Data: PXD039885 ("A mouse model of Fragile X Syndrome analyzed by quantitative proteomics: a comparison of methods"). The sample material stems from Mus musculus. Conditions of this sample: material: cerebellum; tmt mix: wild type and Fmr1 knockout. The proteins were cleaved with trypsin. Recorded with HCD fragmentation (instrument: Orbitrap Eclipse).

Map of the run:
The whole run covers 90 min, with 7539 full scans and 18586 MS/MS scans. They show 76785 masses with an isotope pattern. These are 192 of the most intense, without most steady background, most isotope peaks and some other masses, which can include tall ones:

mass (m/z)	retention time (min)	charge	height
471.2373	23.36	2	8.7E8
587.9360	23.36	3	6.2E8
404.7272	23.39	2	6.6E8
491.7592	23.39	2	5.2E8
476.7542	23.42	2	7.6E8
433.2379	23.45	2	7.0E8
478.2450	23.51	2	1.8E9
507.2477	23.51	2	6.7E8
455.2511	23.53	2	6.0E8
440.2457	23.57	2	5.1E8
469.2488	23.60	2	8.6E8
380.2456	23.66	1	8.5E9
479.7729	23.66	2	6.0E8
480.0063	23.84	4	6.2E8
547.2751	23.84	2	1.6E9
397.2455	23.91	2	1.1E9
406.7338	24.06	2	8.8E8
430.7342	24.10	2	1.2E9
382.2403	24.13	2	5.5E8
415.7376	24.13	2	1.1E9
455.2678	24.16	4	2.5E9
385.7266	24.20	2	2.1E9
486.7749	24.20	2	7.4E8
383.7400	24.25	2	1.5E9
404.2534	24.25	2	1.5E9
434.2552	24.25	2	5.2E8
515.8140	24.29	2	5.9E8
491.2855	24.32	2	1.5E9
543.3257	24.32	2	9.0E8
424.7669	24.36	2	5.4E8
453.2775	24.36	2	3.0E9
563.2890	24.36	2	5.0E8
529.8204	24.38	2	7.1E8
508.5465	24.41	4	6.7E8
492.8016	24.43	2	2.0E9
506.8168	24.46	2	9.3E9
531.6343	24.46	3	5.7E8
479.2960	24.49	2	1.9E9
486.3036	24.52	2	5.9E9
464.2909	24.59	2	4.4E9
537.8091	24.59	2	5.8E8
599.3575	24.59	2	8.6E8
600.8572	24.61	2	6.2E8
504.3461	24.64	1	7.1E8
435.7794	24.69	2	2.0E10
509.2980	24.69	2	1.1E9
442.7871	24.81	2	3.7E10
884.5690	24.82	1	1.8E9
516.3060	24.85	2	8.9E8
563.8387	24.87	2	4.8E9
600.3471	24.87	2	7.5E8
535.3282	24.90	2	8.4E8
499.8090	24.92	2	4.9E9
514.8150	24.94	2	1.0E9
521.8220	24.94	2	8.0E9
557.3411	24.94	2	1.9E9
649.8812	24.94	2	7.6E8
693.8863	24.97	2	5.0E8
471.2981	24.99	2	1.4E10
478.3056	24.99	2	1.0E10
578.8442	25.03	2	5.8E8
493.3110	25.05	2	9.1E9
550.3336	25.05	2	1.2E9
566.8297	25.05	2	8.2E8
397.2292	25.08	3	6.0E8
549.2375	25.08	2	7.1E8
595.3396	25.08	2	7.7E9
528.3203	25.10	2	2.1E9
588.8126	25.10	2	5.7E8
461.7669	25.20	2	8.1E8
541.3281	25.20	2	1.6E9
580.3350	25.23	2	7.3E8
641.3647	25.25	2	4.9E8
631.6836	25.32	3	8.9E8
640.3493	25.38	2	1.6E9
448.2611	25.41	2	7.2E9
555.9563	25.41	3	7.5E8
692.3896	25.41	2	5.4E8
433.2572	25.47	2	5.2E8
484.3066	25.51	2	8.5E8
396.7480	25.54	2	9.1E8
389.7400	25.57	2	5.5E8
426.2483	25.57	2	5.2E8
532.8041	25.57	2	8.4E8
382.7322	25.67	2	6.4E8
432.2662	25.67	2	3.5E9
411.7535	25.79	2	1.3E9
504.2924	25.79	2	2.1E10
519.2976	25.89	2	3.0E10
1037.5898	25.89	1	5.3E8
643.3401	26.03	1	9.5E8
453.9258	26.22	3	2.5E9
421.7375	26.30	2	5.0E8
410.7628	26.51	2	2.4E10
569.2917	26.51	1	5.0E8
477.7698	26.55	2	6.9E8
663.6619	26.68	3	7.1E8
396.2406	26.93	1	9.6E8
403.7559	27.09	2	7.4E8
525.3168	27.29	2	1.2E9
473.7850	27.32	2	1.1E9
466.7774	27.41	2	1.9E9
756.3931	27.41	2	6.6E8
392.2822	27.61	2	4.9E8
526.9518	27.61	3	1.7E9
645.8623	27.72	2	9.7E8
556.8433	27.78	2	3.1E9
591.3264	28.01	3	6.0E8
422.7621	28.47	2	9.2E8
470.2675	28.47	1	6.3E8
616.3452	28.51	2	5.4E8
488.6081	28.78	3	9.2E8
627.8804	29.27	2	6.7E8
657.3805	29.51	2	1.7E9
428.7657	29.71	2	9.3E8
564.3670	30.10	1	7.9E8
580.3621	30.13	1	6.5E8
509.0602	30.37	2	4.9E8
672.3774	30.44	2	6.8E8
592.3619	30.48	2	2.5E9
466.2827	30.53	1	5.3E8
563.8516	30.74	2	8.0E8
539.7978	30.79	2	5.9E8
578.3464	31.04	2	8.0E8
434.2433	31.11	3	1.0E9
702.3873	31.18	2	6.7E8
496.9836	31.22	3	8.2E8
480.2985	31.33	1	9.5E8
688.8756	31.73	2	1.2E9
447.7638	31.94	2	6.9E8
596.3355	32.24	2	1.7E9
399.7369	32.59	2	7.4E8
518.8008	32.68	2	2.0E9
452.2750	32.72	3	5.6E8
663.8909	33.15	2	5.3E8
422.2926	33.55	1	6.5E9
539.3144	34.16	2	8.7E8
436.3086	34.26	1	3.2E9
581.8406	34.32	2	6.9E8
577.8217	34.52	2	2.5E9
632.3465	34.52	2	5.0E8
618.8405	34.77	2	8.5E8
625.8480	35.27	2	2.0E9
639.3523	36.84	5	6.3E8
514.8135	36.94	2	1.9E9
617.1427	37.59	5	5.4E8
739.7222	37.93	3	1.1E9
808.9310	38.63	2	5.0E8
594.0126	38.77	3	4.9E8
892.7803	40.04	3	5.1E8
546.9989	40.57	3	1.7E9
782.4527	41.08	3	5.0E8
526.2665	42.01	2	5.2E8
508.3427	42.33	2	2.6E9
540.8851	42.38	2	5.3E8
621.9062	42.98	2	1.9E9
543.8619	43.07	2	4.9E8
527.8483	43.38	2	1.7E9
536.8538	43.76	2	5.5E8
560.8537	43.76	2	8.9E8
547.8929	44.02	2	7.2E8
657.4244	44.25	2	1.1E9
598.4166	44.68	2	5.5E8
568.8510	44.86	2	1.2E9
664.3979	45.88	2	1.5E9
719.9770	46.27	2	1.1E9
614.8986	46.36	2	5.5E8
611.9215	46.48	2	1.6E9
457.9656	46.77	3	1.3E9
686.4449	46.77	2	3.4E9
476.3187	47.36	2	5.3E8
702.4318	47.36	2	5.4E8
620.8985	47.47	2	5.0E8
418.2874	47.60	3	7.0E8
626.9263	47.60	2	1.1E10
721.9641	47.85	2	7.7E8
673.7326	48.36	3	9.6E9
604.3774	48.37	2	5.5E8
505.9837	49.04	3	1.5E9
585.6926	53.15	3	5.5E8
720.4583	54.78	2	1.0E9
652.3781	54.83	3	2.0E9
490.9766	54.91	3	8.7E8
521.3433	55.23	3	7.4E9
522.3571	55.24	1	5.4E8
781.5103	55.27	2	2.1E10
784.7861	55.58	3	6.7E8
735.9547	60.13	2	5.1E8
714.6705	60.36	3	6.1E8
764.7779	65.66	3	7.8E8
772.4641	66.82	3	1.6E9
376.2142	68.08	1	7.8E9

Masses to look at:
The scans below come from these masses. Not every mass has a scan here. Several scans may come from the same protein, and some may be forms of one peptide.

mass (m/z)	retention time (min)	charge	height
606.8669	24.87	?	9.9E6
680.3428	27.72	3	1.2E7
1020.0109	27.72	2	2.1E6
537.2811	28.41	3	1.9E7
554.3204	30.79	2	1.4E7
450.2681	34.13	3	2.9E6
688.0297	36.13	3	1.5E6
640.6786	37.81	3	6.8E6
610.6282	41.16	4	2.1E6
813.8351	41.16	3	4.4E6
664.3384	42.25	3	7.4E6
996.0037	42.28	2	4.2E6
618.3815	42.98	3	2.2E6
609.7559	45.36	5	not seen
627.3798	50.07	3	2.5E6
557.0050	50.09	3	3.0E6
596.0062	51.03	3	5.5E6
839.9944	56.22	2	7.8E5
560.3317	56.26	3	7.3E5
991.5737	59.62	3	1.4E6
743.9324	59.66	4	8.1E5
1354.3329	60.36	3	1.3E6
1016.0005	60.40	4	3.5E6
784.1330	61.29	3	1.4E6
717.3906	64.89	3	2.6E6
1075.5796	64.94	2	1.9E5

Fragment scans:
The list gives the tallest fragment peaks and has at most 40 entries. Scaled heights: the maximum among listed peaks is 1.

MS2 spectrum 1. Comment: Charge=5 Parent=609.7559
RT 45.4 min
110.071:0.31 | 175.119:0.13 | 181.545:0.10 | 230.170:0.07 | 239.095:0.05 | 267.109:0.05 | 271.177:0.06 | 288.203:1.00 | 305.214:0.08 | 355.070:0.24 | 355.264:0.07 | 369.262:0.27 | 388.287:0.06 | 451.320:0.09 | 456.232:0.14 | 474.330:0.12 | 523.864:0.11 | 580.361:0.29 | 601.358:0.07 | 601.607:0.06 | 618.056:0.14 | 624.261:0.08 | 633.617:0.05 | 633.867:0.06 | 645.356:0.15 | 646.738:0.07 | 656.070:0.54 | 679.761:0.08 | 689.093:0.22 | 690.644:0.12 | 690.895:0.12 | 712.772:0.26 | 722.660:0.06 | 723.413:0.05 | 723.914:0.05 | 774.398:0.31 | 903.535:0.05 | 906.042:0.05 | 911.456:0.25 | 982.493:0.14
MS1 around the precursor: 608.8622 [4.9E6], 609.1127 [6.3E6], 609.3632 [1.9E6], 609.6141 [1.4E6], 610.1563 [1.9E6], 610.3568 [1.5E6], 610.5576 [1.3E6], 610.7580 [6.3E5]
Possible sequences: unknown

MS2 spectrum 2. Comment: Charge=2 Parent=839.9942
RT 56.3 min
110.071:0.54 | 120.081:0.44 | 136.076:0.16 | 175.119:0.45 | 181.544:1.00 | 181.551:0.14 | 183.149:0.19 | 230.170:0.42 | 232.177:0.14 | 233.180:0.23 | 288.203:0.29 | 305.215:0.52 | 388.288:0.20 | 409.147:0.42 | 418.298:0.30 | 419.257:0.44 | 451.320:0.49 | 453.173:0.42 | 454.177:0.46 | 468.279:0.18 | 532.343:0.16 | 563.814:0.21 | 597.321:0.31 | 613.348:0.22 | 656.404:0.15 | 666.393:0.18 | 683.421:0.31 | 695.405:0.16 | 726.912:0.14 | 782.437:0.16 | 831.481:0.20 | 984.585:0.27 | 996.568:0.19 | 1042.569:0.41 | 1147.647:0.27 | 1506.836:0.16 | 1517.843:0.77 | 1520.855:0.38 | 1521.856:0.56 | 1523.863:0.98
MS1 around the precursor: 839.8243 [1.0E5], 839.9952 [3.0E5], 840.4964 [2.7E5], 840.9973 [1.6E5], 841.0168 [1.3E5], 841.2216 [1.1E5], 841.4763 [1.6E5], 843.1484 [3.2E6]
Possible sequences:
  [TMTpro]-NIYSLTPLLGQR (confidence 0.99)
Annotation:
110.071:0.54 (unknown) | 120.081:0.44 (unknown) | 136.076:0.16 (immonium Y) | 175.119:0.45 (y1) | 181.544:1.00 (unknown) | 181.551:0.14 (unknown) | 183.149:0.19 (unknown) | 230.170:0.42 (unknown) | 232.177:0.14 (unknown) | 233.180:0.23 (unknown) | 288.203:0.29 (unknown) | 305.215:0.52 (whole tag) | 388.288:0.20 (unknown) | 409.147:0.42 (unknown) | 418.298:0.30 (unknown) | 419.257:0.44 (b1) | 451.320:0.49 (unknown) | 453.173:0.42 (unknown) | 454.177:0.46 (unknown) | 468.279:0.18 (unknown) | 532.343:0.16 (b2) | 563.814:0.21 (unknown) | 597.321:0.31 (unknown) | 613.348:0.22 (unknown) | 656.404:0.15 (unknown) | 666.393:0.18 (y6-NH3) | 683.421:0.31 (y6) | 695.405:0.16 (b3) | 726.912:0.14 (unknown) | 782.437:0.16 (b4) | 831.481:0.20 (prec-NH3 2+) | 984.585:0.27 (y9) | 996.568:0.19 (b6) | 1042.569:0.41 (unknown) | 1147.647:0.27 (y10) | 1506.836:0.16 (unknown) | 1517.843:0.77 (unknown) | 1520.855:0.38 (unknown) | 1521.856:0.56 (unknown) | 1523.863:0.98 (unknown)

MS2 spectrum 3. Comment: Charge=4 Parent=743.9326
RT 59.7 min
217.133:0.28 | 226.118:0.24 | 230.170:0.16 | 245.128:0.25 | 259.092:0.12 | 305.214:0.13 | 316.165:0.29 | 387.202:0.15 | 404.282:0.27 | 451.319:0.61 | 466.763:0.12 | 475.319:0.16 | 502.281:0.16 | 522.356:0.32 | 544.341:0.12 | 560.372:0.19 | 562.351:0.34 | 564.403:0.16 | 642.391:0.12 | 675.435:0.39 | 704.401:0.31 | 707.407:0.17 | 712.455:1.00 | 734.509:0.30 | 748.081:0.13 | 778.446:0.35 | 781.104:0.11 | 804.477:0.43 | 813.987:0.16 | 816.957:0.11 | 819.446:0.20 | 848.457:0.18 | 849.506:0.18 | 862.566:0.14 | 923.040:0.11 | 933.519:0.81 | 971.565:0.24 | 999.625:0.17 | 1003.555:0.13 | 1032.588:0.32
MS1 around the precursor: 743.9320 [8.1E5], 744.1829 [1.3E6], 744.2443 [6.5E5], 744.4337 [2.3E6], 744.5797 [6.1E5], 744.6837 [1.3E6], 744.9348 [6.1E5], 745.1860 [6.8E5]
Possible sequences:
  [TMTpro]-VASLEEVPFAAASIGQVHQGLLK[TMTpro] (confidence 0.99)
Annotation:
217.133:0.28 (internal PF-CO) | 226.118:0.24 (unknown) | 230.170:0.16 (unknown) | 245.128:0.25 (internal PF) | 259.092:0.12 (internal EE) | 305.214:0.13 (whole tag) | 316.165:0.29 (internal PFA) | 387.202:0.15 (internal PFAA) | 404.282:0.27 (b1) | 451.319:0.61 (y1) | 466.763:0.12 (unknown) | 475.319:0.16 (b2) | 502.281:0.16 (unknown) | 522.356:0.32 (unknown) | 544.341:0.12 (b3-H2O) | 560.372:0.19 (unknown) | 562.351:0.34 (b3) | 564.403:0.16 (y2) | 642.391:0.12 (y9 2+) | 675.435:0.39 (b4) | 704.401:0.31 (unknown) | 707.407:0.17 (unknown) | 712.455:1.00 (unknown) | 734.509:0.30 (y4) | 748.081:0.13 (unknown) | 778.446:0.35 (unknown) | 781.104:0.11 (unknown) | 804.477:0.43 (b5) | 813.987:0.16 (unknown) | 816.957:0.11 (unknown) | 819.446:0.20 (unknown) | 848.457:0.18 (unknown) | 849.506:0.18 (unknown) | 862.566:0.14 (y5) | 923.040:0.11 (unknown) | 933.519:0.81 (b6) | 971.565:0.24 (unknown) | 999.625:0.17 (y6) | 1003.555:0.13 (unknown) | 1032.588:0.32 (b7)

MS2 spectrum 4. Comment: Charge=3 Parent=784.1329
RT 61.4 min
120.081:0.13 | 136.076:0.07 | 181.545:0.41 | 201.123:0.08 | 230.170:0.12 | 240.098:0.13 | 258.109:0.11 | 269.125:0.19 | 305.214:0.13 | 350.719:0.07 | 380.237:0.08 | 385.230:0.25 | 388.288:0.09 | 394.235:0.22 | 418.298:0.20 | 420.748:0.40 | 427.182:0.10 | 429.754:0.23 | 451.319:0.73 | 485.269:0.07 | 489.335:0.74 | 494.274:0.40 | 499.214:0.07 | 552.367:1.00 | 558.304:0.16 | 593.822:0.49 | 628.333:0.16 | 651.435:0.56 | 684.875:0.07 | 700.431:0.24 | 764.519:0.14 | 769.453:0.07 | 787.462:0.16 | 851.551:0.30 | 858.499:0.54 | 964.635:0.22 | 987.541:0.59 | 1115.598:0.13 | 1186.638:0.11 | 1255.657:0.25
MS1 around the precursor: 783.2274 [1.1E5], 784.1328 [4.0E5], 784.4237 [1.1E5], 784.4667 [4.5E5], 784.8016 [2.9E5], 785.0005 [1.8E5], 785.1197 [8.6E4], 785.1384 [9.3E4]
Possible sequences:
  [TMTpro]-LAPNSAEQASILSLVTK[TMTpro] (confidence 0.99)
Annotation:
120.081:0.13 (unknown) | 136.076:0.07 (unknown) | 181.545:0.41 (unknown) | 201.123:0.08 (internal SI) | 230.170:0.12 (unknown) | 240.098:0.13 (internal EQ-H2O) | 258.109:0.11 (internal EQ) | 269.125:0.19 (unknown) | 305.214:0.13 (whole tag) | 350.719:0.07 (unknown) | 380.237:0.08 (unknown) | 385.230:0.25 (unknown) | 388.288:0.09 (unknown) | 394.235:0.22 (unknown) | 418.298:0.20 (b1) | 420.748:0.40 (unknown) | 427.182:0.10 (unknown) | 429.754:0.23 (unknown) | 451.319:0.73 (y1) | 485.269:0.07 (unknown) | 489.335:0.74 (b2) | 494.274:0.40 (unknown) | 499.214:0.07 (internal PNSAE) | 552.367:1.00 (y2) | 558.304:0.16 (unknown) | 593.822:0.49 (unknown) | 628.333:0.16 (unknown) | 651.435:0.56 (y3) | 684.875:0.07 (unknown) | 700.431:0.24 (b4) | 764.519:0.14 (y4) | 769.453:0.07 (b5-H2O) | 787.462:0.16 (b5) | 851.551:0.30 (y5) | 858.499:0.54 (b6) | 964.635:0.22 (y6) | 987.541:0.59 (b7) | 1115.598:0.13 (b8) | 1186.638:0.11 (b9) | 1255.657:0.25 (b10-H2O)

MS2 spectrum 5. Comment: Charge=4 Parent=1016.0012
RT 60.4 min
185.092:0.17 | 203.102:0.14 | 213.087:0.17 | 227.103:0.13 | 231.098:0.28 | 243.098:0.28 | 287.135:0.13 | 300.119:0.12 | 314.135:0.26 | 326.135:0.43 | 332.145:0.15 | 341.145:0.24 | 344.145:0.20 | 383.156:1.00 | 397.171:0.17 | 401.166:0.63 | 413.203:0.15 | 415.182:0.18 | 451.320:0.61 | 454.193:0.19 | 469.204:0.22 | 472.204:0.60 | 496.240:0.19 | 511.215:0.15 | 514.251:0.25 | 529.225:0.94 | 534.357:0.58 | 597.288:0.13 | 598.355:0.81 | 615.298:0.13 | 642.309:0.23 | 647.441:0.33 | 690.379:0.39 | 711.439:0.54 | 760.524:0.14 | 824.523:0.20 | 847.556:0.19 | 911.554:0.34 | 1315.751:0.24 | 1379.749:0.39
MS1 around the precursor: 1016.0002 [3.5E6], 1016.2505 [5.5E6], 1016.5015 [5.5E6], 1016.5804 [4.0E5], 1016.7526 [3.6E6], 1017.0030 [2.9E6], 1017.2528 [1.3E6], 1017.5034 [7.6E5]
Possible sequences:
  [Acetyl]-AETGAGISETVTETTVTETTVTETTEPENQSLIM[Oxidation]K[TMTpro] (confidence 0.90)
Annotation:
185.092:0.17 (internal TT-H2O) | 203.102:0.14 (internal TT) | 213.087:0.17 (internal ET-H2O) | 227.103:0.13 (internal EP) | 231.098:0.28 (internal ET) | 243.098:0.28 (b2) | 287.135:0.13 (internal TGAG) | 300.119:0.12 (unknown) | 314.135:0.26 (internal TET-H2O) | 326.135:0.43 (b3-H2O) | 332.145:0.15 (internal TET) | 341.145:0.24 (internal PEN) | 344.145:0.20 (b3) | 383.156:1.00 (b4-H2O) | 397.171:0.17 (unknown) | 401.166:0.63 (b4) | 413.203:0.15 (unknown) | 415.182:0.18 (unknown) | 451.320:0.61 (y1) | 454.193:0.19 (b5-H2O) | 469.204:0.22 (internal PENQ) | 472.204:0.60 (b5) | 496.240:0.19 (unknown) | 511.215:0.15 (b6-H2O) | 514.251:0.25 (unknown) | 529.225:0.94 (b6) | 534.357:0.58 (y2-CH4SO) | 597.288:0.13 (unknown) | 598.355:0.81 (y2) | 615.298:0.13 (unknown) | 642.309:0.23 (b7) | 647.441:0.33 (y3-CH4SO) | 690.379:0.39 (y9 2+) | 711.439:0.54 (y3) | 760.524:0.14 (y4-CH4SO) | 824.523:0.20 (y4) | 847.556:0.19 (y5-CH4SO) | 911.554:0.34 (y5) | 1315.751:0.24 (y9-CH4SO) | 1379.749:0.39 (y9)

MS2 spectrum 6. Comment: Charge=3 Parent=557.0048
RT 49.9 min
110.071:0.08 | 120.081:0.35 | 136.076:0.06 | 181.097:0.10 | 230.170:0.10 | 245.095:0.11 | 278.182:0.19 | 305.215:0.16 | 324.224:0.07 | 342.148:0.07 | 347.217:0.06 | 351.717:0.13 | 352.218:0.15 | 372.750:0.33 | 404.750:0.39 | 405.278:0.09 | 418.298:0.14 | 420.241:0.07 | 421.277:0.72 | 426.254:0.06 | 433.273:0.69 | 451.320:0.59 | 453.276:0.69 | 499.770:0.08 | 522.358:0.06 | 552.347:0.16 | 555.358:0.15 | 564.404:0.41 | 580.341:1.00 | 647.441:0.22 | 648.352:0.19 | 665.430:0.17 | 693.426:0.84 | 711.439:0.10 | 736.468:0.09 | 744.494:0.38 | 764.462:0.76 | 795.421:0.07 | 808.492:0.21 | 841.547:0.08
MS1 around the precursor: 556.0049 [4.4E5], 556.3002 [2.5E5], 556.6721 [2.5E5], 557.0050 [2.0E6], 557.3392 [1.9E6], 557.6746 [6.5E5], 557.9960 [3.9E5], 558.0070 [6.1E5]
Possible sequences:
  [TMTpro]-QFLAPPM[Oxidation]LK[TMTpro] (confidence 0.99)
Annotation:
110.071:0.08 (unknown) | 120.081:0.35 (immonium F) | 136.076:0.06 (unknown) | 181.097:0.10 (unknown) | 230.170:0.10 (unknown) | 245.095:0.11 (internal PM[Oxidation]) | 278.182:0.19 (unknown) | 305.215:0.16 (whole tag) | 324.224:0.07 (unknown) | 342.148:0.07 (internal PPM[Oxidation]) | 347.217:0.06 (unknown) | 351.717:0.13 (unknown) | 352.218:0.15 (unknown) | 372.750:0.33 (y4-CH4SO 2+) | 404.750:0.39 (y4 2+) | 405.278:0.09 (a1) | 418.298:0.14 (unknown) | 420.241:0.07 (unknown) | 421.277:0.72 (y5-CH4SO 2+) | 426.254:0.06 (unknown) | 433.273:0.69 (b1) | 451.320:0.59 (y1) | 453.276:0.69 (y5 2+) | 499.770:0.08 (unknown) | 522.358:0.06 (unknown) | 552.347:0.16 (a2) | 555.358:0.15 (unknown) | 564.404:0.41 (y2) | 580.341:1.00 (b2) | 647.441:0.22 (y3-CH4SO) | 648.352:0.19 (unknown) | 665.430:0.17 (a3) | 693.426:0.84 (b3) | 711.439:0.10 (y3) | 736.468:0.09 (a4) | 744.494:0.38 (y4-CH4SO) | 764.462:0.76 (b4) | 795.421:0.07 (unknown) | 808.492:0.21 (y4) | 841.547:0.08 (y5-CH4SO)

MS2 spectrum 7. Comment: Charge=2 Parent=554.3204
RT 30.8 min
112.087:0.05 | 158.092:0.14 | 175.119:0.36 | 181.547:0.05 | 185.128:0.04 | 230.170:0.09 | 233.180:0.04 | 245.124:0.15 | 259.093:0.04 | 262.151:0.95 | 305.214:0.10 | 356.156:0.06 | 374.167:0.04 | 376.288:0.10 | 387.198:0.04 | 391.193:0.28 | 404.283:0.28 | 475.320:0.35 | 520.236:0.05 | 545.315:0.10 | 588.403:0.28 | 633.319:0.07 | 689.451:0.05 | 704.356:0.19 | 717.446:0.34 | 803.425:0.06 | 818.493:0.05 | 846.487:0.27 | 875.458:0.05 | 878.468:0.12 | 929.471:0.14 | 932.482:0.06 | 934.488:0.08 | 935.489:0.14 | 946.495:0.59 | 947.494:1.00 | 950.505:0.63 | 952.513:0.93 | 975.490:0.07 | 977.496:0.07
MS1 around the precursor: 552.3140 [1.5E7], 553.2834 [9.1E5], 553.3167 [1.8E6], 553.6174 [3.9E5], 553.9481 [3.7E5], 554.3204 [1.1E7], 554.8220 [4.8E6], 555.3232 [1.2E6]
Possible sequences:
  [TMTpro]-VALEESR (confidence 0.99)
Annotation:
112.087:0.05 (immonium R-NH3) | 158.092:0.14 (y1-NH3) | 175.119:0.36 (y1) | 181.547:0.05 (unknown) | 185.128:0.04 (internal AL) | 230.170:0.09 (unknown) | 233.180:0.04 (unknown) | 245.124:0.15 (y2-NH3) | 259.093:0.04 (internal EE) | 262.151:0.95 (y2) | 305.214:0.10 (whole tag) | 356.156:0.06 (unknown) | 374.167:0.04 (y3-NH3) | 376.288:0.10 (a1) | 387.198:0.04 (unknown) | 391.193:0.28 (y3) | 404.283:0.28 (b1) | 475.320:0.35 (b2) | 520.236:0.05 (y4) | 545.315:0.10 (prec-H2O 2+) | 588.403:0.28 (b3) | 633.319:0.07 (y5) | 689.451:0.05 (a4) | 704.356:0.19 (y6) | 717.446:0.34 (b4) | 803.425:0.06 (unknown) | 818.493:0.05 (a5) | 846.487:0.27 (b5) | 875.458:0.05 (unknown) | 878.468:0.12 (unknown) | 929.471:0.14 (unknown) | 932.482:0.06 (unknown) | 934.488:0.08 (unknown) | 935.489:0.14 (unknown) | 946.495:0.59 (unknown) | 947.494:1.00 (unknown) | 950.505:0.63 (unknown) | 952.513:0.93 (unknown) | 975.490:0.07 (unknown) | 977.496:0.07 (unknown)

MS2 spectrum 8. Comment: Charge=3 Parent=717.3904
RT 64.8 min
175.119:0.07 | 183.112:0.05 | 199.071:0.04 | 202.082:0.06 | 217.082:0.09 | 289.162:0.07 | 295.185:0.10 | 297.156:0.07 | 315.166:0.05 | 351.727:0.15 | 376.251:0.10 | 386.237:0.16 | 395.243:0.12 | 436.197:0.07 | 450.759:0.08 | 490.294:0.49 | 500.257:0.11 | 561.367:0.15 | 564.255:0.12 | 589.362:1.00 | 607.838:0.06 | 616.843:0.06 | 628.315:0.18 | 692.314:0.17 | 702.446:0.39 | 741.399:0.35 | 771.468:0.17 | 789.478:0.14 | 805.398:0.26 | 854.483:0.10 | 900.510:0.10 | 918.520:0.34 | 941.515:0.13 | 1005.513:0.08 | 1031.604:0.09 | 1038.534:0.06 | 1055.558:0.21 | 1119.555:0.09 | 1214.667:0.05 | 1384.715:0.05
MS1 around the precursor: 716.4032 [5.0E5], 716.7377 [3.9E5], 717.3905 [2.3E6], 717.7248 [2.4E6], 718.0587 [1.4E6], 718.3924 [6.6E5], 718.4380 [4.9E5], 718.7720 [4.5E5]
Possible sequences:
  [TMTpro]-ANVISELNSILQQM[Oxidation]NR (confidence 0.99)
Annotation:
175.119:0.07 (y1) | 183.112:0.05 (unknown) | 199.071:0.04 (internal SE-H2O) | 202.082:0.06 (internal NS) | 217.082:0.09 (internal SE) | 289.162:0.07 (y2) | 295.185:0.10 (unknown) | 297.156:0.07 (internal LNS-H2O) | 315.166:0.05 (internal LNS) | 351.727:0.15 (unknown) | 376.251:0.10 (b1) | 386.237:0.16 (unknown) | 395.243:0.12 (unknown) | 436.197:0.07 (y3) | 450.759:0.08 (unknown) | 490.294:0.49 (b2) | 500.257:0.11 (y4-CH4SO) | 561.367:0.15 (a3) | 564.255:0.12 (y4) | 589.362:1.00 (b3) | 607.838:0.06 (unknown) | 616.843:0.06 (unknown) | 628.315:0.18 (y5-CH4SO) | 692.314:0.17 (y5) | 702.446:0.39 (b4) | 741.399:0.35 (y6-CH4SO) | 771.468:0.17 (b5-H2O) | 789.478:0.14 (b5) | 805.398:0.26 (y6) | 854.483:0.10 (y7-CH4SO) | 900.510:0.10 (b6-H2O) | 918.520:0.34 (b6) | 941.515:0.13 (y8-CH4SO) | 1005.513:0.08 (y8) | 1031.604:0.09 (b7) | 1038.534:0.06 (unknown) | 1055.558:0.21 (y9-CH4SO) | 1119.555:0.09 (y9) | 1214.667:0.05 (b9-H2O) | 1384.715:0.05 (y12-CH4SO)

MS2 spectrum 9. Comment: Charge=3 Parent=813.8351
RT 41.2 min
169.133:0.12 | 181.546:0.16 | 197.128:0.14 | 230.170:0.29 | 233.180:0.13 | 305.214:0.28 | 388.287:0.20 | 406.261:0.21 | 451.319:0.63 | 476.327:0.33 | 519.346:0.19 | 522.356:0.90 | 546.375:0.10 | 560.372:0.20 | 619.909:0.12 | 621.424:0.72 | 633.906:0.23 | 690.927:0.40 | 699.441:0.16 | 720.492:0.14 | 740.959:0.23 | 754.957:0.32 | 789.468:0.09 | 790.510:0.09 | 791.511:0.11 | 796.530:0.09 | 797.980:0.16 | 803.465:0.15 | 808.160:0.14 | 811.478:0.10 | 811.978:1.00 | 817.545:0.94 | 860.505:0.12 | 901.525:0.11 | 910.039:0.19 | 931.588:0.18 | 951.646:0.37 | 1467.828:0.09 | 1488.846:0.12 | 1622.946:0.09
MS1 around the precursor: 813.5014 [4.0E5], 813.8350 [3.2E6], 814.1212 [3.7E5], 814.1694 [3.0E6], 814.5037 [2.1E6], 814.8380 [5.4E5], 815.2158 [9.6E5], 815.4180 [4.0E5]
Possible sequences:
  [TMTpro]-TIK[TMTpro]PAFNQNPVVAK[TMTpro] (confidence 0.99)
Annotation:
169.133:0.12 (internal PV-CO) | 181.546:0.16 (unknown) | 197.128:0.14 (internal PV) | 230.170:0.29 (unknown) | 233.180:0.13 (unknown) | 305.214:0.28 (whole tag) | 388.287:0.20 (unknown) | 406.261:0.21 (b1) | 451.319:0.63 (y1) | 476.327:0.33 (b3 2+) | 519.346:0.19 (b2) | 522.356:0.90 (y2) | 546.375:0.10 (unknown) | 560.372:0.20 (b5 2+) | 619.909:0.12 (unknown) | 621.424:0.72 (y3) | 633.906:0.23 (b6 2+) | 690.927:0.40 (b7 2+) | 699.441:0.16 (unknown) | 720.492:0.14 (y4) | 740.959:0.23 (unknown) | 754.957:0.32 (b8 2+) | 789.468:0.09 (unknown) | 790.510:0.09 (unknown) | 791.511:0.11 (unknown) | 796.530:0.09 (unknown) | 797.980:0.16 (unknown) | 803.465:0.15 (b9-NH3 2+) | 808.160:0.14 (prec-NH3 3+) | 811.478:0.10 (unknown) | 811.978:1.00 (b9 2+) | 817.545:0.94 (y5) | 860.505:0.12 (b10 2+) | 901.525:0.11 (b11-NH3 2+) | 910.039:0.19 (b11 2+) | 931.588:0.18 (y6) | 951.646:0.37 (b3) | 1467.828:0.09 (unknown) | 1488.846:0.12 (y11) | 1622.946:0.09 (b9)

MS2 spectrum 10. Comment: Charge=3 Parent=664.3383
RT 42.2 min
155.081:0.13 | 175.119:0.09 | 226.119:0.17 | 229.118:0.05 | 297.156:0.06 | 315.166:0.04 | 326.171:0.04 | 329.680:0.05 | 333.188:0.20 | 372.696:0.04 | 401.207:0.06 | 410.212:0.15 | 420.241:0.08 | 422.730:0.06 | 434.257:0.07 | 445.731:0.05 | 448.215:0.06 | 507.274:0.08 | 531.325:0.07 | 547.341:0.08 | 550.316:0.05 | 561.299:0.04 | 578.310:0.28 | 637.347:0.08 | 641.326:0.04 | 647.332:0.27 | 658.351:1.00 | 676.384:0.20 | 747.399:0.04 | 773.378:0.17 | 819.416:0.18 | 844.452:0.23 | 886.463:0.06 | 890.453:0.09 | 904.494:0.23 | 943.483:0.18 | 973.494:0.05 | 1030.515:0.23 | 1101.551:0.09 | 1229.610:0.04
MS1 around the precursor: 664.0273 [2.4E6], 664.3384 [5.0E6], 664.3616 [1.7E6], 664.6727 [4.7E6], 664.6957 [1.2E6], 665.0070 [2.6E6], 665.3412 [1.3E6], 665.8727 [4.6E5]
Possible sequences:
  [TMTpro]-DSASPGAASGLDPLDSAR (confidence 0.99)
Annotation:
155.081:0.13 (internal PG) | 175.119:0.09 (y1) | 226.119:0.17 (internal PGA) | 229.118:0.05 (internal LD) | 297.156:0.06 (internal PGAA) | 315.166:0.04 (unknown) | 326.171:0.04 (internal LDP) | 329.680:0.05 (y6 2+) | 333.188:0.20 (y3) | 372.696:0.04 (unknown) | 401.207:0.06 (unknown) | 410.212:0.15 (unknown) | 420.241:0.08 (b1) | 422.730:0.06 (unknown) | 434.257:0.07 (unknown) | 445.731:0.05 (unknown) | 448.215:0.06 (y4) | 507.274:0.08 (b2) | 531.325:0.07 (unknown) | 547.341:0.08 (unknown) | 550.316:0.05 (a3) | 561.299:0.04 (y5) | 578.310:0.28 (b3) | 637.347:0.08 (unknown) | 641.326:0.04 (y6-NH3) | 647.332:0.27 (b4-H2O) | 658.351:1.00 (y6) | 676.384:0.20 (unknown) | 747.399:0.04 (unknown) | 773.378:0.17 (y7) | 819.416:0.18 (b6) | 844.452:0.23 (unknown) | 886.463:0.06 (y8) | 890.453:0.09 (b7) | 904.494:0.23 (unknown) | 943.483:0.18 (y9) | 973.494:0.05 (unknown) | 1030.515:0.23 (y10) | 1101.551:0.09 (y11) | 1229.610:0.04 (y13)

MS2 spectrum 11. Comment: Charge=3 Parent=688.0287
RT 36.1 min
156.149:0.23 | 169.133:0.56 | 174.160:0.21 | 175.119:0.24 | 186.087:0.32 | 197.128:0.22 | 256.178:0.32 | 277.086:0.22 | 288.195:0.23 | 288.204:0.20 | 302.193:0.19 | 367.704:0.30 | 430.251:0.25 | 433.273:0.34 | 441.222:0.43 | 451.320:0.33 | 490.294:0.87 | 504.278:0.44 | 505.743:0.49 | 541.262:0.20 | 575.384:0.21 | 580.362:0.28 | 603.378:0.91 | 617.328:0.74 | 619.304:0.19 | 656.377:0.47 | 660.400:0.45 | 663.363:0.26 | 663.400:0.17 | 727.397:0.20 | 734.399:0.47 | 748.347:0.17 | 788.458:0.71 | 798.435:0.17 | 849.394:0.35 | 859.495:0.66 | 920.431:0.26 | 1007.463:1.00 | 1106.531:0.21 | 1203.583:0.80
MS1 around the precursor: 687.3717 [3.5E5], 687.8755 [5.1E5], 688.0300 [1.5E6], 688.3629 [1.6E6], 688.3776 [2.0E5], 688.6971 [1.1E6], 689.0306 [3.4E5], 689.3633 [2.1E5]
Possible sequences:
  [TMTpro]-QGIGQAPVSATEDSEIR (confidence 0.99)
Annotation:
156.149:0.23 (unknown) | 169.133:0.56 (internal PV-CO) | 174.160:0.21 (unknown) | 175.119:0.24 (y1) | 186.087:0.32 (internal GQ) | 197.128:0.22 (internal PV) | 256.178:0.32 (unknown) | 277.086:0.22 (unknown) | 288.195:0.23 (unknown) | 288.204:0.20 (y2) | 302.193:0.19 (unknown) | 367.704:0.30 (unknown) | 430.251:0.25 (unknown) | 433.273:0.34 (b1) | 441.222:0.43 (unknown) | 451.320:0.33 (unknown) | 490.294:0.87 (b2) | 504.278:0.44 (y4) | 505.743:0.49 (unknown) | 541.262:0.20 (unknown) | 575.384:0.21 (a3) | 580.362:0.28 (unknown) | 603.378:0.91 (b3) | 617.328:0.74 (unknown) | 619.304:0.19 (y5) | 656.377:0.47 (unknown) | 660.400:0.45 (b4) | 663.363:0.26 (unknown) | 663.400:0.17 (unknown) | 727.397:0.20 (unknown) | 734.399:0.47 (unknown) | 748.347:0.17 (y6) | 788.458:0.71 (b5) | 798.435:0.17 (unknown) | 849.394:0.35 (y7) | 859.495:0.66 (b6) | 920.431:0.26 (y8) | 1007.463:1.00 (y9) | 1106.531:0.21 (y10) | 1203.583:0.80 (y11)

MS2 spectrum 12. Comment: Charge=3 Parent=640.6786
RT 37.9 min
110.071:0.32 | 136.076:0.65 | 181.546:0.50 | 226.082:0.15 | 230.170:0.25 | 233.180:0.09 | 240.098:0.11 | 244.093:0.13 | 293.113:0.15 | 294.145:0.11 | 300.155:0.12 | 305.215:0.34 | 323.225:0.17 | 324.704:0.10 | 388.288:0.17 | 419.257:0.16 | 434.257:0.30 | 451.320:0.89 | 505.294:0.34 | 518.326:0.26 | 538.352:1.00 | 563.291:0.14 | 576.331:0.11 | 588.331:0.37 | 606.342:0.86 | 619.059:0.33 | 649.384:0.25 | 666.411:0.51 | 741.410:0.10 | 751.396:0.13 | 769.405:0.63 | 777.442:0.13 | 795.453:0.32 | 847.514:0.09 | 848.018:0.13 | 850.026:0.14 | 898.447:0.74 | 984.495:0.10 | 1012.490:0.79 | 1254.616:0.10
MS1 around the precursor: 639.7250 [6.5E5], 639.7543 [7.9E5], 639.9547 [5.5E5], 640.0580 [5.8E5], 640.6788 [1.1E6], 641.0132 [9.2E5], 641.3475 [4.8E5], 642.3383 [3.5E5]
Possible sequences:
  [TMTpro]-EATYENLEQSK[TMTpro] (confidence 0.99)
Annotation:
110.071:0.32 (unknown) | 136.076:0.65 (immonium Y) | 181.546:0.50 (unknown) | 226.082:0.15 (internal EN-H2O) | 230.170:0.25 (unknown) | 233.180:0.09 (unknown) | 240.098:0.11 (unknown) | 244.093:0.13 (internal EN) | 293.113:0.15 (internal YE) | 294.145:0.11 (unknown) | 300.155:0.12 (unknown) | 305.215:0.34 (whole tag) | 323.225:0.17 (unknown) | 324.704:0.10 (y3-H2O 2+) | 388.288:0.17 (unknown) | 419.257:0.16 (unknown) | 434.257:0.30 (b1) | 451.320:0.89 (y1) | 505.294:0.34 (b2) | 518.326:0.26 (unknown) | 538.352:1.00 (y2) | 563.291:0.14 (unknown) | 576.331:0.11 (unknown) | 588.331:0.37 (b3-H2O) | 606.342:0.86 (b3) | 619.059:0.33 (unknown) | 649.384:0.25 (y3-NH3) | 666.411:0.51 (y3) | 741.410:0.10 (a4) | 751.396:0.13 (b4-H2O) | 769.405:0.63 (b4) | 777.442:0.13 (y4-H2O) | 795.453:0.32 (y4) | 847.514:0.09 (unknown) | 848.018:0.13 (unknown) | 850.026:0.14 (unknown) | 898.447:0.74 (b5) | 984.495:0.10 (a6) | 1012.490:0.79 (b6) | 1254.616:0.10 (b8)

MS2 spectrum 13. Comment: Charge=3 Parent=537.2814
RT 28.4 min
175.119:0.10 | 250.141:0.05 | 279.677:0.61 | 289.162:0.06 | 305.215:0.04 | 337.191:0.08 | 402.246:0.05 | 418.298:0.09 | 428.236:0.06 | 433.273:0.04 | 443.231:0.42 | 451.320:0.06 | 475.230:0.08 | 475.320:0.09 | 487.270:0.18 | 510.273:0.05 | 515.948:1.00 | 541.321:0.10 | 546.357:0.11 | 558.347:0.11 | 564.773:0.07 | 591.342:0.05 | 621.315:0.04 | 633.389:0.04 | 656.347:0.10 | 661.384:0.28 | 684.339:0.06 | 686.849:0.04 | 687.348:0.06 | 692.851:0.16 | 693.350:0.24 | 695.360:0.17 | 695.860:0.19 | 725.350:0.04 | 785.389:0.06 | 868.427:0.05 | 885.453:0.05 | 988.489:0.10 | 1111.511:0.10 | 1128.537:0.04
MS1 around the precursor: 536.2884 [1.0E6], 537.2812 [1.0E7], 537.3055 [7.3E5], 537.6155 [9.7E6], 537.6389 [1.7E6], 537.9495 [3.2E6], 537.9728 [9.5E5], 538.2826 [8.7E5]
Possible sequences:
  [TMTpro]-LGADM[Oxidation]EDLRNR (confidence 0.99)
Annotation:
175.119:0.10 (y1) | 250.141:0.05 (unknown) | 279.677:0.61 (y4 2+) | 289.162:0.06 (y2) | 305.215:0.04 (whole tag) | 337.191:0.08 (y5 2+) | 402.246:0.05 (unknown) | 418.298:0.09 (b1) | 428.236:0.06 (y3-NH3) | 433.273:0.04 (unknown) | 443.231:0.42 (y7-CH4SO 2+) | 451.320:0.06 (unknown) | 475.230:0.08 (y7 2+) | 475.320:0.09 (b2) | 487.270:0.18 (unknown) | 510.273:0.05 (unknown) | 515.948:1.00 (prec-CH4SO 3+) | 541.321:0.10 (y4-NH3) | 546.357:0.11 (b3) | 558.347:0.11 (y4) | 564.773:0.07 (unknown) | 591.342:0.05 (unknown) | 621.315:0.04 (unknown) | 633.389:0.04 (a4) | 656.347:0.10 (y5-NH3) | 661.384:0.28 (b4) | 684.339:0.06 (unknown) | 686.849:0.04 (unknown) | 687.348:0.06 (unknown) | 692.851:0.16 (unknown) | 693.350:0.24 (unknown) | 695.360:0.17 (unknown) | 695.860:0.19 (unknown) | 725.350:0.04 (unknown) | 785.389:0.06 (y6-NH3) | 868.427:0.05 (unknown) | 885.453:0.05 (y7-CH4SO) | 988.489:0.10 (b7-CH4SO) | 1111.511:0.10 (unknown) | 1128.537:0.04 (y10-CH4SO)

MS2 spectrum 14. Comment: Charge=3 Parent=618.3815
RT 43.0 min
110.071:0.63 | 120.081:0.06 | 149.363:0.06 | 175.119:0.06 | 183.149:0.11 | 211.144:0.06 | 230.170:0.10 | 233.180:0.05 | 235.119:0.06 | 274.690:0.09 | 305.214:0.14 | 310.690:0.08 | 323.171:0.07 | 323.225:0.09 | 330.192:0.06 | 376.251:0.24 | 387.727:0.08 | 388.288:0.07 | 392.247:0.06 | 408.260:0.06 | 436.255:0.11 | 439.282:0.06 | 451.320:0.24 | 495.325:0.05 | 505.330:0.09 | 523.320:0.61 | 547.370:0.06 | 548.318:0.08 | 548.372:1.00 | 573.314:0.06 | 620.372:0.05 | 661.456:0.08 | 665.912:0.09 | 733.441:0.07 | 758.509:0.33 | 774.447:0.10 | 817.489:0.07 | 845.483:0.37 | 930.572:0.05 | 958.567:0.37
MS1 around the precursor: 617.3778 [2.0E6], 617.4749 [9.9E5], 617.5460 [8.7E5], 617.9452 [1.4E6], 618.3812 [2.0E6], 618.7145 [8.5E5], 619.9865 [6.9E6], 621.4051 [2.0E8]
Possible sequences:
  [TMTpro]-AFPPGALHPLPK[TMTpro] (confidence 0.99)
Annotation:
110.071:0.63 (immonium H) | 120.081:0.06 (immonium F) | 149.363:0.06 (unknown) | 175.119:0.06 (unknown) | 183.149:0.11 (internal PL-CO) | 211.144:0.06 (internal PL) | 230.170:0.10 (unknown) | 233.180:0.05 (unknown) | 235.119:0.06 (internal HP) | 274.690:0.09 (y2 2+) | 305.214:0.14 (whole tag) | 310.690:0.08 (unknown) | 323.171:0.07 (internal PPGA) | 323.225:0.09 (unknown) | 330.192:0.06 (unknown) | 376.251:0.24 (b1) | 387.727:0.08 (unknown) | 388.288:0.07 (unknown) | 392.247:0.06 (unknown) | 408.260:0.06 (unknown) | 436.255:0.11 (internal PPGAL) | 439.282:0.06 (unknown) | 451.320:0.24 (y1) | 495.325:0.05 (a2) | 505.330:0.09 (unknown) | 523.320:0.61 (b2) | 547.370:0.06 (unknown) | 548.318:0.08 (b8 2+) | 548.372:1.00 (y2) | 573.314:0.06 (internal PPGALH) | 620.372:0.05 (b3) | 661.456:0.08 (y3) | 665.912:0.09 (y10 2+) | 733.441:0.07 (unknown) | 758.509:0.33 (y4) | 774.447:0.10 (b5) | 817.489:0.07 (a6) | 845.483:0.37 (b6) | 930.572:0.05 (a7) | 958.567:0.37 (b7)

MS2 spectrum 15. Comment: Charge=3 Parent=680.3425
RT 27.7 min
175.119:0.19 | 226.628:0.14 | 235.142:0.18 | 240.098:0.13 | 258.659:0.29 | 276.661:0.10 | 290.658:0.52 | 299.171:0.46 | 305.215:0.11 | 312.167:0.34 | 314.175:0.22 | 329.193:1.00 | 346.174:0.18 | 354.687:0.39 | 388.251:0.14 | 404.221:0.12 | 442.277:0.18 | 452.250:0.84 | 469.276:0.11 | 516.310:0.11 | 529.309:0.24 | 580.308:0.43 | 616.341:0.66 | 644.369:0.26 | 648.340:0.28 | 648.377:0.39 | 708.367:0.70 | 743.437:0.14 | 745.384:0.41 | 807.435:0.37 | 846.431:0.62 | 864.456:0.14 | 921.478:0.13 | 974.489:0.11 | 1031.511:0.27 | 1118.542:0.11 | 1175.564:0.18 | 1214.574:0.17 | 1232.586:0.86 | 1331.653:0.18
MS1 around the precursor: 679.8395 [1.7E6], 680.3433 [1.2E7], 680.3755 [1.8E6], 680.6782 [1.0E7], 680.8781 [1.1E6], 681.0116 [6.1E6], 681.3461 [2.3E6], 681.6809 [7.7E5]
Possible sequences:
  [TMTpro]-M[Oxidation]QQVGGSGQTESSLPGR (confidence 0.99)
Annotation:
175.119:0.19 (y1) | 226.628:0.14 (unknown) | 235.142:0.18 (unknown) | 240.098:0.13 (unknown) | 258.659:0.29 (unknown) | 276.661:0.10 (unknown) | 290.658:0.52 (unknown) | 299.171:0.46 (unknown) | 305.215:0.11 (whole tag) | 312.167:0.34 (y3-NH3) | 314.175:0.22 (unknown) | 329.193:1.00 (y3) | 346.174:0.18 (unknown) | 354.687:0.39 (unknown) | 388.251:0.14 (unknown) | 404.221:0.12 (unknown) | 442.277:0.18 (y4) | 452.250:0.84 (b1) | 469.276:0.11 (unknown) | 516.310:0.11 (b2-CH4SO) | 529.309:0.24 (y5) | 580.308:0.43 (b2) | 616.341:0.66 (y6) | 644.369:0.26 (b3-CH4SO) | 648.340:0.28 (unknown) | 648.377:0.39 (unknown) | 708.367:0.70 (b3) | 743.437:0.14 (b4-CH4SO) | 745.384:0.41 (y7) | 807.435:0.37 (b4) | 846.431:0.62 (y8) | 864.456:0.14 (b5) | 921.478:0.13 (b6) | 974.489:0.11 (y9) | 1031.511:0.27 (y10) | 1118.542:0.11 (y11) | 1175.564:0.18 (y12) | 1214.574:0.17 (y13-H2O) | 1232.586:0.86 (y13) | 1331.653:0.18 (y14)

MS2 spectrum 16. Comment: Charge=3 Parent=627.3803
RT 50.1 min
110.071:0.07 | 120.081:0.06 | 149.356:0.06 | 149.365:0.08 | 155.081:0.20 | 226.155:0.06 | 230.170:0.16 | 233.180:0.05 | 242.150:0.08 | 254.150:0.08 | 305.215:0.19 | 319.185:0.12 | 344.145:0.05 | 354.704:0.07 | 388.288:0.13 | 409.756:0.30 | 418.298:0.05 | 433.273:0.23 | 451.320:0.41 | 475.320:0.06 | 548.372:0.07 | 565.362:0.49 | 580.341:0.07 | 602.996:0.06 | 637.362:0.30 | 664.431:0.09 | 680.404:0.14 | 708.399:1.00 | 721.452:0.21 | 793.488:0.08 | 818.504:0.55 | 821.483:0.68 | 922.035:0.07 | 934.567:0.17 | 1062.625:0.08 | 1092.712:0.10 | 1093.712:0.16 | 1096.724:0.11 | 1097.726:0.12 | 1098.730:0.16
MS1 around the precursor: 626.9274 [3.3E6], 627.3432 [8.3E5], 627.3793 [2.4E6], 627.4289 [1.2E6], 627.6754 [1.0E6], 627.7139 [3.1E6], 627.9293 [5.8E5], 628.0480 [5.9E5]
Possible sequences:
  [TMTpro]-QFGALLQPGVNK[TMTpro] (confidence 0.99)
Annotation:
110.071:0.07 (unknown) | 120.081:0.06 (immonium F) | 149.356:0.06 (unknown) | 149.365:0.08 (unknown) | 155.081:0.20 (internal PG) | 226.155:0.06 (unknown) | 230.170:0.16 (unknown) | 233.180:0.05 (unknown) | 242.150:0.08 (internal LQ) | 254.150:0.08 (internal PGV) | 305.215:0.19 (whole tag) | 319.185:0.12 (unknown) | 344.145:0.05 (unknown) | 354.704:0.07 (unknown) | 388.288:0.13 (unknown) | 409.756:0.30 (y5 2+) | 418.298:0.05 (unknown) | 433.273:0.23 (b1) | 451.320:0.41 (y1) | 475.320:0.06 (unknown) | 548.372:0.07 (unknown) | 565.362:0.49 (y2) | 580.341:0.07 (b2) | 602.996:0.06 (unknown) | 637.362:0.30 (b3) | 664.431:0.09 (y3) | 680.404:0.14 (a4) | 708.399:1.00 (b4) | 721.452:0.21 (y4) | 793.488:0.08 (a5) | 818.504:0.55 (y5) | 821.483:0.68 (b5) | 922.035:0.07 (unknown) | 934.567:0.17 (b6) | 1062.625:0.08 (b7) | 1092.712:0.10 (unknown) | 1093.712:0.16 (unknown) | 1096.724:0.11 (unknown) | 1097.726:0.12 (unknown) | 1098.730:0.16 (unknown)

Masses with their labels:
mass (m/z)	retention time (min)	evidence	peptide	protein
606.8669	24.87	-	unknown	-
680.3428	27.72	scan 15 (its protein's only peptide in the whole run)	[TMTpro]-M[Oxidation]QQVGGSGQTESSLPGR	Mapk8ip3 (rests on one peptide)
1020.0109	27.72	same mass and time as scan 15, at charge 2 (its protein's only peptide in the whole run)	[TMTpro]-M[Oxidation]QQVGGSGQTESSLPGR	Mapk8ip3 (rests on one peptide)
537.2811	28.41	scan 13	[TMTpro]-LGADM[Oxidation]EDLRNR	Apoe
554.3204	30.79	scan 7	[TMTpro]-VALEESR	Mia2
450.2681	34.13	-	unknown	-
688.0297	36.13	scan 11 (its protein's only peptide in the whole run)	[TMTpro]-QGIGQAPVSATEDSEIR	Adck1 (rests on one peptide)
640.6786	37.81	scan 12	[TMTpro]-EATYENLEQSK[TMTpro]	Mia2
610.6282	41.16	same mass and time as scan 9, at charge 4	[TMTpro]-TIK[TMTpro]PAFNQNPVVAK[TMTpro]	Shank2
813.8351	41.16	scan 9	[TMTpro]-TIK[TMTpro]PAFNQNPVVAK[TMTpro]	Shank2
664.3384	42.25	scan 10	[TMTpro]-DSASPGAASGLDPLDSAR	Hcn2
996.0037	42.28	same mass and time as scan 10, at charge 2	[TMTpro]-DSASPGAASGLDPLDSAR	Hcn2
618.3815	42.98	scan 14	[TMTpro]-AFPPGALHPLPK[TMTpro]	Mbnl2
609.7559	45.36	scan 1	unknown	-
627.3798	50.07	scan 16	[TMTpro]-QFGALLQPGVNK[TMTpro]	Hcn2
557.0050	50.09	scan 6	[TMTpro]-QFLAPPM[Oxidation]LK[TMTpro]	Shank2
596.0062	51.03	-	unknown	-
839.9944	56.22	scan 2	[TMTpro]-NIYSLTPLLGQR	Ephx1
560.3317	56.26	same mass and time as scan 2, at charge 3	[TMTpro]-NIYSLTPLLGQR	Ephx1
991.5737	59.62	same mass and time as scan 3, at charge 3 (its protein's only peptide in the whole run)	[TMTpro]-VASLEEVPFAAASIGQVHQGLLK[TMTpro]	Coq8b (rests on one peptide)
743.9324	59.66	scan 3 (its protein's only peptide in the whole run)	[TMTpro]-VASLEEVPFAAASIGQVHQGLLK[TMTpro]	Coq8b (rests on one peptide)
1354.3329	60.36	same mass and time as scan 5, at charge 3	[Acetyl]-AETGAGISETVTETTVTETTVTETTEPENQSLIM[Oxidation]K[TMTpro]	Ppp1r11
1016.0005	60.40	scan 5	[Acetyl]-AETGAGISETVTETTVTETTVTETTEPENQSLIM[Oxidation]K[TMTpro]	Ppp1r11
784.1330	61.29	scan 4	[TMTpro]-LAPNSAEQASILSLVTK[TMTpro]	Ilf2
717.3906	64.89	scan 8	[TMTpro]-ANVISELNSILQQM[Oxidation]NR	Shank2
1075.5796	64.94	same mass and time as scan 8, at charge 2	[TMTpro]-ANVISELNSILQQM[Oxidation]NR	Shank2

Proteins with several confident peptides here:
- Scans 6, 8 and 9: 3 peptides of SH3 and multiple ankyrin repeat domains protein 2 (Shank2, Q80Z38). These scans cover residues 490-498, 544-557 and 1246-1261 of its 1476 residues.
- Scans 7 and 12: 2 peptides of Melanoma inhibitory activity protein 2 (Mia2, Q91ZV0). These scans cover residues 725-735 and 841-847 of its 1396 residues.
- Scans 10 and 16: 2 peptides of Potassium/sodium hyperpolarization-activated cyclic nucleotide-gated channel 2 (Hcn2, O88703). These scans cover residues 139-150 and 839-856 of its 863 residues.